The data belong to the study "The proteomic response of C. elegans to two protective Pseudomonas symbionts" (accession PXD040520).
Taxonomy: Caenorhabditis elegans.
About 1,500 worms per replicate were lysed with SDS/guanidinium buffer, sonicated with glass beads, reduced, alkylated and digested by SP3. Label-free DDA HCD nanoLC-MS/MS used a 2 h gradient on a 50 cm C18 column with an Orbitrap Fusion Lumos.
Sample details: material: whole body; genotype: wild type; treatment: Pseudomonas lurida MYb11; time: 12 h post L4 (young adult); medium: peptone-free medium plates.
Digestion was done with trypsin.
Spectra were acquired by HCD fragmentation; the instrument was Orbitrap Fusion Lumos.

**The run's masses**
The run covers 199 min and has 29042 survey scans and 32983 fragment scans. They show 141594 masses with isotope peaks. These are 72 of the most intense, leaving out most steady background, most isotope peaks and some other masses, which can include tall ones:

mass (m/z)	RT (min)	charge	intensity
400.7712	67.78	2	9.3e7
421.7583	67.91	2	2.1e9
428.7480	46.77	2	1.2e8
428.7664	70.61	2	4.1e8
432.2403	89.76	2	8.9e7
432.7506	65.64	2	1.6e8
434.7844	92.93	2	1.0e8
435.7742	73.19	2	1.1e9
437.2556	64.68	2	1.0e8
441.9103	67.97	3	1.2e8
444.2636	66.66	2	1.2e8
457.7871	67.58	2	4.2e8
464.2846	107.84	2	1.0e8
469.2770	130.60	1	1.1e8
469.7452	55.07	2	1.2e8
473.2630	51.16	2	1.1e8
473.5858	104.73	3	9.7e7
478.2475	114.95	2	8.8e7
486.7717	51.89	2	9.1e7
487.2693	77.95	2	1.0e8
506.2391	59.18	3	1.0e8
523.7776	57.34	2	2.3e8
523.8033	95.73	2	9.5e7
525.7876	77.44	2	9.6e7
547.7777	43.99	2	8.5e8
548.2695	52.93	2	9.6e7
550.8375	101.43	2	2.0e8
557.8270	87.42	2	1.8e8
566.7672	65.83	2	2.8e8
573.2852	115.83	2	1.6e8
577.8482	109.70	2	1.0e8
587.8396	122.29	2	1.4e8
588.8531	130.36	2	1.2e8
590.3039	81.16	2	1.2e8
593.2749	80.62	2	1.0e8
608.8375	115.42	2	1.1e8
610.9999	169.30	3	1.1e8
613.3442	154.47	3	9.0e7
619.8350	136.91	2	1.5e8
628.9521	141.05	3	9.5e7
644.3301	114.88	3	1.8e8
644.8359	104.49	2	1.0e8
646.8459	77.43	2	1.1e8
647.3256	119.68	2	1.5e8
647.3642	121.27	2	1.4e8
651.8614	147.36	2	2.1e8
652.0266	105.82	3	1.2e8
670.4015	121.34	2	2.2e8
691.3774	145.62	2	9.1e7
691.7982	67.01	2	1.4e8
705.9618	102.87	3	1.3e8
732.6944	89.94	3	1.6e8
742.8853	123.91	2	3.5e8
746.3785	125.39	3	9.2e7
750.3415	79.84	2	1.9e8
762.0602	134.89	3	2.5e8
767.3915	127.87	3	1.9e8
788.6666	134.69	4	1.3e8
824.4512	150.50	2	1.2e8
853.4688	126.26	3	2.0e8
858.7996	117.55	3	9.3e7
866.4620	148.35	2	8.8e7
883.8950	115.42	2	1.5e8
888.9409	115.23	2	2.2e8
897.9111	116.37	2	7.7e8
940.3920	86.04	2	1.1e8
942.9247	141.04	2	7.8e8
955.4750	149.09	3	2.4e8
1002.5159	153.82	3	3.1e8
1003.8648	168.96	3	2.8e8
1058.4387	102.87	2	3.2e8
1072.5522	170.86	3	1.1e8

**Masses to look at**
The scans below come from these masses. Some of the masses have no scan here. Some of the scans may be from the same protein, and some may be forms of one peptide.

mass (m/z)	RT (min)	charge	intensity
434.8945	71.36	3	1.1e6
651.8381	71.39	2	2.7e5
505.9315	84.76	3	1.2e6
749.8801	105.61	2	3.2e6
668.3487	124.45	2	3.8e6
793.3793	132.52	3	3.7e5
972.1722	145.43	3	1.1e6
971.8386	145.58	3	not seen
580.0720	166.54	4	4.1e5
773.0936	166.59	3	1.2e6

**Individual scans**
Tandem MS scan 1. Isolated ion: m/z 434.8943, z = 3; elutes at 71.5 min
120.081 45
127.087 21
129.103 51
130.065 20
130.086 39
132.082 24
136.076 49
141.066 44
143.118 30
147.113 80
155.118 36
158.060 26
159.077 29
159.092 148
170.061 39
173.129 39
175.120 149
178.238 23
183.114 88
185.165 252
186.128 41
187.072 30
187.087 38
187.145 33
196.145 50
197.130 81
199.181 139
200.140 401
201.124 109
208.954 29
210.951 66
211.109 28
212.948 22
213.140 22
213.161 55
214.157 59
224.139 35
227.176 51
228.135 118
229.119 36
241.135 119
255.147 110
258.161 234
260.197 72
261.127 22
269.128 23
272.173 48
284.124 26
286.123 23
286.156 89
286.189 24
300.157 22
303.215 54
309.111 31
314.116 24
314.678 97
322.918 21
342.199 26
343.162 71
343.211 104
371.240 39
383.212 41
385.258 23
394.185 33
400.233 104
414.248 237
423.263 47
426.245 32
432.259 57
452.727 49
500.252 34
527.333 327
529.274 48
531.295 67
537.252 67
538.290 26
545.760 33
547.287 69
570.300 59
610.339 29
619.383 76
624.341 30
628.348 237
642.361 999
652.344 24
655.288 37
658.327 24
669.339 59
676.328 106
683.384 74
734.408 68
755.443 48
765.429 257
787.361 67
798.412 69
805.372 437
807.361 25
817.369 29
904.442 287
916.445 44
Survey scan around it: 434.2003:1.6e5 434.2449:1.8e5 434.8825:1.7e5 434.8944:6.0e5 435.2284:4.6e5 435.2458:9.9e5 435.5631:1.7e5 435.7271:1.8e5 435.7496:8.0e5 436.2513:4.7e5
Fragment annotation: 175.120 is y1 +R, 303.215 is y2 +K, 432.259 is y3 +E, 547.287 is y4 +D, 676.328 is y5 +E, 805.372 is y6 +E, 904.442 is y7 +V, 452.727 is y7^2, 545.760 is y8^2 +W, 213.161 is b2 +IV, 286.189 is y2-NH3, 414.248 is y3-H2O, 529.274 is y4-H2O, 787.361 is y6-H2O, 394.185 is y6-H2O^2, 537.252 is y8-NH3^2, 185.165 is a2, 159.092 is imm W
Best candidate: IVWVEEDEKR
Conf.: almost certain, 99%
Another precursor seems to contribute: NLDLAAPR [z=2] - 228.135 is b2, 272.173 is y2, 343.162 is b3, 343.211 is y3, 527.333 is y5, 642.361 is y6, 755.443 is y7

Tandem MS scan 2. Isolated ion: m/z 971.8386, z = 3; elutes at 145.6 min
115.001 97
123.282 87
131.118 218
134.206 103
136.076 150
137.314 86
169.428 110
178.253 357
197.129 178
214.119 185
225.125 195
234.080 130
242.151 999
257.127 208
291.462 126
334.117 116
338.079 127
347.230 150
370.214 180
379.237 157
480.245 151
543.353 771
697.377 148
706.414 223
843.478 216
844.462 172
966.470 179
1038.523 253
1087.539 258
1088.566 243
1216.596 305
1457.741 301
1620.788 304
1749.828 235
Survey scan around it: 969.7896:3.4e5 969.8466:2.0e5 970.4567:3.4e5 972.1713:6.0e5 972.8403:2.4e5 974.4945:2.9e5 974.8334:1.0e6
Fragment annotation: 347.230 is y3 +TVK, 543.353 is y5 +PV, 706.414 is y6 +Y, 843.478 is y7 +H, 1087.539 is y9 +ED, 1216.596 is y10 +E, 1457.741 is y12 +LQ, 1620.788 is y13 +Y, 1749.828 is y14 +E, 1038.523 is y17^2 +NVL, 242.151 is b2 +LQ, 225.125 is b2-NH3, 197.129 is int. PV, 214.119 is int. VN, 257.127 is int. QQ, 136.076 is imm Y
Best candidate: LQLGAQQVNVLEYLQEEDHYPVTVK
Conf.: highly likely, 90%

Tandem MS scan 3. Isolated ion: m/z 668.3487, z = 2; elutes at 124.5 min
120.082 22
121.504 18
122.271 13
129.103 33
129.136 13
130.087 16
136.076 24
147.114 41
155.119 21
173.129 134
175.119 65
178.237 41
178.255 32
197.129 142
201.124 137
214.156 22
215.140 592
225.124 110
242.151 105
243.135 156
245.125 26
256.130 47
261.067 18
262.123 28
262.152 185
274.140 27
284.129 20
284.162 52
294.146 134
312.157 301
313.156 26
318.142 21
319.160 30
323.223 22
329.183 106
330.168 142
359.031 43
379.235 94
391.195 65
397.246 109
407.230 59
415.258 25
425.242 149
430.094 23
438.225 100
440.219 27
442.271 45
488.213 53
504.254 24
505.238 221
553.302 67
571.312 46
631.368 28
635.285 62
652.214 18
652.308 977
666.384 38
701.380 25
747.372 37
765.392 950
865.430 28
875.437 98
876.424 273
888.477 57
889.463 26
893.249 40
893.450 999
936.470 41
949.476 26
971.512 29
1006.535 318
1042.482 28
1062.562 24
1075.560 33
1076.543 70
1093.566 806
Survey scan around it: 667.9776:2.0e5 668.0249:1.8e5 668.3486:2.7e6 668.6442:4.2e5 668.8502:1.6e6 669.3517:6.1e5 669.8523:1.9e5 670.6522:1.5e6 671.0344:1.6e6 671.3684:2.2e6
Fragment annotation: 175.119 is y1 +R, 262.152 is y2 +S, 391.195 is y3 +E, 505.238 is y4 +N, 652.308 is y5 +F, 765.392 is y6 +I, 893.450 is y7 +Q, 1006.535 is y8 +L, 1093.566 is y9 +S, 243.135 is b2 +EL, 330.168 is b3 +S, 571.312 is b5 +LQ, 245.125 is y2-NH3, 488.213 is y4-NH3, 635.285 is y5-NH3, 318.142 is y5-NH3^2, 875.437 is y7-H2O, 876.424 is y7-NH3, 438.225 is y7-H2O^2, 1075.560 is y9-H2O, 1076.543 is y9-NH3, 225.124 is b2-H2O, 312.157 is b3-H2O, 425.242 is b4-H2O, 553.302 is b5-H2O, 666.384 is b6-H2O, 215.140 is a2, 173.129 is int. LS-CO, 201.124 is int. LS, 214.156 is int. LQ-CO, 242.151 is int. LQ, 329.183 is int. SLQ, 442.271 is int. LSLQ, 120.082 is imm F
Best candidate: ELSLQIFNESR
Conf.: almost certain, 99%

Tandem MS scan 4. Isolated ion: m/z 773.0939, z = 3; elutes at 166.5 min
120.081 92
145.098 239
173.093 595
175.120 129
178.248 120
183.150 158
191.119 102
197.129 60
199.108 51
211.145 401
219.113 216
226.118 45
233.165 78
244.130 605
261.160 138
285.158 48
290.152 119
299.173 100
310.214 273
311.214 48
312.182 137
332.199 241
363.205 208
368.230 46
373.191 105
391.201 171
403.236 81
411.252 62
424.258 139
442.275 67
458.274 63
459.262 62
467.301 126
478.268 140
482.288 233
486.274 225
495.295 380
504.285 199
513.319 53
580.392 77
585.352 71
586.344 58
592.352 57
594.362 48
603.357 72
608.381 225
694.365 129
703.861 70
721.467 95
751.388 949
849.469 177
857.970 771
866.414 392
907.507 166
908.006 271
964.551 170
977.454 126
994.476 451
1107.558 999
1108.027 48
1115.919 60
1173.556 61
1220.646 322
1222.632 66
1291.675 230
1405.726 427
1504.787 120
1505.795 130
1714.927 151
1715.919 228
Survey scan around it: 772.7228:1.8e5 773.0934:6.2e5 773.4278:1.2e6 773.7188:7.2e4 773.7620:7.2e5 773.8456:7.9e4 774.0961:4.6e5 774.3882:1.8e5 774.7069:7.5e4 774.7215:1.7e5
Fragment annotation: 175.120 is y1 +R, 312.182 is y2 +H, 411.252 is y3 +V, 482.288 is y4 +A, 694.365 is y6 +PD, 751.388 is y7 +G, 866.414 is y8 +D, 994.476 is y9 +Q, 1107.558 is y10 +L, 1220.646 is y11 +I, 1291.675 is y12 +A, 1405.726 is y13 +N, 1504.787 is y14 +V, 1714.927 is y16 +PL, 857.970 is y16^2, 907.507 is y17^2 +V, 173.093 is b2 +TA, 244.130 is b3 +A, 391.201 is b4 +F, 504.285 is b5 +L, 603.357 is b6 +V, 290.152 is y5-H2O^2, 977.454 is y9-NH3, 849.469 is y16-NH3^2, 226.118 is b3-H2O, 373.191 is b4-H2O, 486.274 is b5-H2O, 585.352 is b6-H2O, 145.098 is a2, 363.205 is a4, 183.150 is int. PL-CO, 191.119 is int. AF-CO, 197.129 is int. VP, 211.145 is int. PL, 219.113 is int. AF, 233.165 is int. FL-CO, 261.160 is int. FL, 285.158 is int. VNA, 299.173 is int. NAI, 310.214 is int. LVP, 332.199 is int. AFL, 403.236 is int. AAFL, 424.258 is int. PLVN, 495.295 is int. PLVNA, 608.381 is int. PLVNAI, 120.081 is imm F, 908.006 is y17^2+i, 1505.795 is y14+i, 1715.919 is y16+i
Best candidate: TAAFLVPLVNAILQDGPDAVHR
Conf.: almost certain, 99%

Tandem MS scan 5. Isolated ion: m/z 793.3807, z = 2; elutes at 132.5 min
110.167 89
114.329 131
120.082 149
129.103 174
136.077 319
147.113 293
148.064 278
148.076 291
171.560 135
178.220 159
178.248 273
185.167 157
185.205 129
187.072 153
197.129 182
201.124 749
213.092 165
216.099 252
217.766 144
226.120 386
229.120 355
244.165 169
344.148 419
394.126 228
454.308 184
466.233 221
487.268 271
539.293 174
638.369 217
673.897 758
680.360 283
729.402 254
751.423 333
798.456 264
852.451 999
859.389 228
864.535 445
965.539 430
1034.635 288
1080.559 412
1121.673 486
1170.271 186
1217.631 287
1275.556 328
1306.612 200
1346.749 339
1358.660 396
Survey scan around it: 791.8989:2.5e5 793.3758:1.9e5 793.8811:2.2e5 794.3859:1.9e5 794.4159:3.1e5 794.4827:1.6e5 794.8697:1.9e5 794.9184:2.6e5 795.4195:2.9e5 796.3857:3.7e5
Fragment annotation: nothing assigned
Best candidate: not identified

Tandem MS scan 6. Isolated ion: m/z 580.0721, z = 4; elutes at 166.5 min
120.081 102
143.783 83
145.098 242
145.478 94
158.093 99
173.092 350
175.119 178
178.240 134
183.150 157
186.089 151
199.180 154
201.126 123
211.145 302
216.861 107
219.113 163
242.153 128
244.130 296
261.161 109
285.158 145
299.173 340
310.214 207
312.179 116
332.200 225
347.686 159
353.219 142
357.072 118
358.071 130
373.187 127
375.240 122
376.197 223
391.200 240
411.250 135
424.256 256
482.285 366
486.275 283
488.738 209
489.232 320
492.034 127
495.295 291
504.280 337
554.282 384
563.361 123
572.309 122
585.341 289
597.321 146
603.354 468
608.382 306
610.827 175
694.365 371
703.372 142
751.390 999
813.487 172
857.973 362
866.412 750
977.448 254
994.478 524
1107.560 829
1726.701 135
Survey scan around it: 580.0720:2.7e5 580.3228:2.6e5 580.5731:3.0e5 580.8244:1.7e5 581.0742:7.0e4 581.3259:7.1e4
The same neutral mass as scan 4, in a different charge state and at about the same time. Recurring here: scan 4's y3, y4, y6, y7, y8, y9, y10 and y16^2.
Fragment annotation: 175.119 is y1 +R, 312.179 is y2 +H, 411.250 is y3 +V, 482.285 is y4 +A, 597.321 is y5 +D, 694.365 is y6 +P, 347.686 is y6^2, 751.390 is y7 +G, 376.197 is y7^2, 866.412 is y8 +D, 994.478 is y9 +Q, 1107.560 is y10 +L, 554.282 is y10^2, 610.827 is y11^2 +I, 703.372 is y13^2 +NA, 857.973 is y16^2 +PLV, 572.309 is y16^3, 173.092 is b2 +TA, 244.130 is b3 +A, 391.200 is b4 +F, 504.280 is b5 +L, 603.354 is b6 +V, 813.487 is b8 +PL, 158.093 is y1-NH3, 977.448 is y9-NH3, 488.738 is y9-H2O^2, 489.232 is y9-NH3^2, 373.187 is b4-H2O, 486.275 is b5-H2O, 585.341 is b6-H2O, 145.098 is a2, 183.150 is int. PL-CO, 186.089 is int. NA, 211.145 is int. PL, 219.113 is int. AF, 242.153 is int. LQ, 261.161 is int. FL, 285.158 is int. VNA, 299.173 is int. NAI, 310.214 is int. LVP, 332.200 is int. AFL, 424.256 is int. PLVN, 495.295 is int. PLVNA, 608.382 is int. PLVNAI, 120.081 is imm F
Best candidate: TAAFLVPLVNAILQDGPDAVHR
Conf.: almost certain, 99%

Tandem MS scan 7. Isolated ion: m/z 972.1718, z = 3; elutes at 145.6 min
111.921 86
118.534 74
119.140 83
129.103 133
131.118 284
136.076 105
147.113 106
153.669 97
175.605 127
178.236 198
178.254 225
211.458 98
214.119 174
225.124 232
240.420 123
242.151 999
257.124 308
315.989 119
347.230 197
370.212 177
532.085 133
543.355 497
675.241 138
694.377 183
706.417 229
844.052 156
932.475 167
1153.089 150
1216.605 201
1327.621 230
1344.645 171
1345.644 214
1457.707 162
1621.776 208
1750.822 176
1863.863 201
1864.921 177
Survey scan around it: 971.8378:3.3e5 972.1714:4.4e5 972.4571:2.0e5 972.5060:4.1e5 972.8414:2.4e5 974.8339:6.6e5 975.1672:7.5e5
Fragment annotation: 147.113 is y1 +K, 347.230 is y3 +TV, 543.355 is y5 +PV, 706.417 is y6 +Y, 1216.605 is y10, 1344.645 is y11 +Q, 242.151 is b2 +LQ, 129.103 is y1-H2O, 1327.621 is y11-NH3, 225.124 is b2-NH3, 214.119 is int. VN, 257.124 is int. QQ, 370.212 is int. QLGA, 136.076 is imm Y, 1345.644 is y11+i
Best candidate: LQLGAQQVNVLEYLQEEDHYPVTVK picked at isotope +1
Conf.: highly likely, 90%

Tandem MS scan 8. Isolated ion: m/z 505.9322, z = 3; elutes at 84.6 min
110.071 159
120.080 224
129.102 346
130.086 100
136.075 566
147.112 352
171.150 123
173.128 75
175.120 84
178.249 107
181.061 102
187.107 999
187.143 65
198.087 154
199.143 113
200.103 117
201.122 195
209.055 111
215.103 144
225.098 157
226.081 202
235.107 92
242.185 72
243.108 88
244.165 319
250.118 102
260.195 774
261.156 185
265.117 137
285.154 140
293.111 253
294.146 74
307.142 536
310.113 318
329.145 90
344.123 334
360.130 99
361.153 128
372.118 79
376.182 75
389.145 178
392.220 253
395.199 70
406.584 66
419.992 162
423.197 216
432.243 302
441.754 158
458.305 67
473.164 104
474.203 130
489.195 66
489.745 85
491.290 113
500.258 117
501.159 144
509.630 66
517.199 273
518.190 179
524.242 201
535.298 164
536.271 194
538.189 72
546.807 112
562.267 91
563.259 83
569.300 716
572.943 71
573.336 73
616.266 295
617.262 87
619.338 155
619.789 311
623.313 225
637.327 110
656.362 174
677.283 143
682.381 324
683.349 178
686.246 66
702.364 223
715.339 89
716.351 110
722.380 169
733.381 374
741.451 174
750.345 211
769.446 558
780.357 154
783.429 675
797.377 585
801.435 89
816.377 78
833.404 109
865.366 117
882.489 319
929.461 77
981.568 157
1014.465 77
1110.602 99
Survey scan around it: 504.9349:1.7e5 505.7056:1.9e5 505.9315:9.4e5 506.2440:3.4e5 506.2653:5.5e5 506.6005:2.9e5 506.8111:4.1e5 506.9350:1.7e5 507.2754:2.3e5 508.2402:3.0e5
Fragment annotation: 147.112 is y1 +K, 260.195 is y2 +L, 432.243 is y4 +GD, 569.300 is y5 +H, 285.154 is y5^2, 682.381 is y6 +I, 783.429 is y7 +T, 392.220 is y7^2, 441.754 is y8^2 +V, 981.568 is y9 +V, 491.290 is y9^2, 1110.602 is y10 +E, 243.108 is b2 +QN, 129.102 is y1-H2O, 130.086 is y1-NH3, 242.185 is y2-H2O, 546.807 is y10-H2O^2, 225.098 is b2-H2O, 226.081 is b2-NH3, 389.145 is b3-NH3, 517.199 is b4-H2O, 518.190 is b4-NH3, 616.266 is b5-H2O, 715.339 is b6-H2O, 816.377 is b7-H2O, 929.461 is b8-H2O, 619.789 is b11-H2O^2, 500.258 is precursor-NH3^3, 310.113 is int. HGD, 423.197 is int. IHGD, 110.071 is imm H, 136.075 is imm Y
Best candidate: QNYEVVTIHGDLK
Conf.: almost certain, 99%

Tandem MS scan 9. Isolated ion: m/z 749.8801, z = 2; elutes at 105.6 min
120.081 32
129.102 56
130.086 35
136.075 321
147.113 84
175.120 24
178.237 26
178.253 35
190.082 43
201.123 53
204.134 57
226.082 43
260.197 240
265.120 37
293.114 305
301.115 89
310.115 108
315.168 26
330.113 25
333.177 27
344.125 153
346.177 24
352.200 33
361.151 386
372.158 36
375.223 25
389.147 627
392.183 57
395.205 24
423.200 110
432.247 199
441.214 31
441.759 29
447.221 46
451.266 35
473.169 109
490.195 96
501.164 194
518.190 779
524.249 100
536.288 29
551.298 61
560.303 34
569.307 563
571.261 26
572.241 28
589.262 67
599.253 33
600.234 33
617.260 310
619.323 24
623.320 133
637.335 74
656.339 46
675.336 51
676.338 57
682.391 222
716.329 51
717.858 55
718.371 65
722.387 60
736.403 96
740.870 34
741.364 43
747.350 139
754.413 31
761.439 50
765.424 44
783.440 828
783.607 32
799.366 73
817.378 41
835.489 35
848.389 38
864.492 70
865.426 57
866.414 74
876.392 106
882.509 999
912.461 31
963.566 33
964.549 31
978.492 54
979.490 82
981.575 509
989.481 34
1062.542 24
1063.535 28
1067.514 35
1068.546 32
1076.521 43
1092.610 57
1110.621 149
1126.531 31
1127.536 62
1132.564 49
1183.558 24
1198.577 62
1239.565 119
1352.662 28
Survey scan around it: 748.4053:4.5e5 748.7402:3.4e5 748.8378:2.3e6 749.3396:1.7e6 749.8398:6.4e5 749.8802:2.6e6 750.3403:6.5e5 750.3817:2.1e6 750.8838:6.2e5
Relative to scan 8, this peptide measures about 17.03 Da lighter. The peaks in common include that scan's y2, y4, y5, y6, y7, y8^2, y9 and y10. Shifted by that mass: that scan's b2 to 226.082.
Fragment annotation: 147.113 is y1 +K, 260.197 is y2 +L, 375.223 is y3 +D, 432.247 is y4 +G, 569.307 is y5 +H, 682.391 is y6 +I, 783.440 is y7 +T, 882.509 is y8 +V, 441.759 is y8^2, 981.575 is y9 +V, 1110.621 is y10 +E, 226.082 is b2 +(pyro)-QN, 389.147 is b3 +Y, 518.190 is b4 +E, 617.260 is b5 +V, 716.329 is b6 +V, 817.378 is b7 +T, 1067.514 is b9 +IH, 1239.565 is b11 +GD, 1352.662 is b12 +L, 129.102 is y1-H2O, 130.086 is y1-NH3, 551.298 is y5-H2O, 765.424 is y7-H2O, 864.492 is y8-H2O, 963.566 is y9-H2O, 964.549 is y9-NH3, 1092.610 is y10-H2O, 501.164 is b4-NH3, 599.253 is b5-H2O, 600.234 is b5-NH3, 799.366 is b7-H2O, 912.461 is b8-H2O, 361.151 is a3, 490.195 is a4, 589.262 is a5, 740.870 is precursor-H2O^2, 741.364 is precursor-NH3^2, 201.123 is int. VT, 265.120 is int. YE-CO, 293.114 is int. YE, 310.115 is int. HGD, 352.200 is int. TIH, 392.183 is int. YEV, 423.200 is int. IHGD, 451.266 is int. VTIH, 136.075 is imm Y
Best candidate: (pyro)-QNYEVVTIHGDLK
Conf.: almost certain, 99%

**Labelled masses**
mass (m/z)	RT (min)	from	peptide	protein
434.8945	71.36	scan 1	IVWVEEDEKR	laf-1
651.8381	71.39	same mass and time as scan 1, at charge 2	IVWVEEDEKR	laf-1
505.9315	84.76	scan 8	QNYEVVTIHGDLK	laf-1
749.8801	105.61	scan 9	(pyro)-QNYEVVTIHGDLK	laf-1
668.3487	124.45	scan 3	ELSLQIFNESR	laf-1
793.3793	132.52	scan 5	no label	-
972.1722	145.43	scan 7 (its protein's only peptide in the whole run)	LQLGAQQVNVLEYLQEEDHYPVTVK picked at isotope +1	trpp-4 (rests on one peptide)
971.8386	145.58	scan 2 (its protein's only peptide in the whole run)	LQLGAQQVNVLEYLQEEDHYPVTVK	trpp-4 (rests on one peptide)
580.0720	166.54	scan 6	TAAFLVPLVNAILQDGPDAVHR	laf-1
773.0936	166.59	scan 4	TAAFLVPLVNAILQDGPDAVHR	laf-1

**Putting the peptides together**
- Scans 1, 3, 4, 6, 8 and 9: 4 peptides of ATP-dependent RNA helicase laf-1 (laf-1, D0PV95). These scans cover residues 282-303, 326-336, 470-479 and 515-527 of its 708 residues.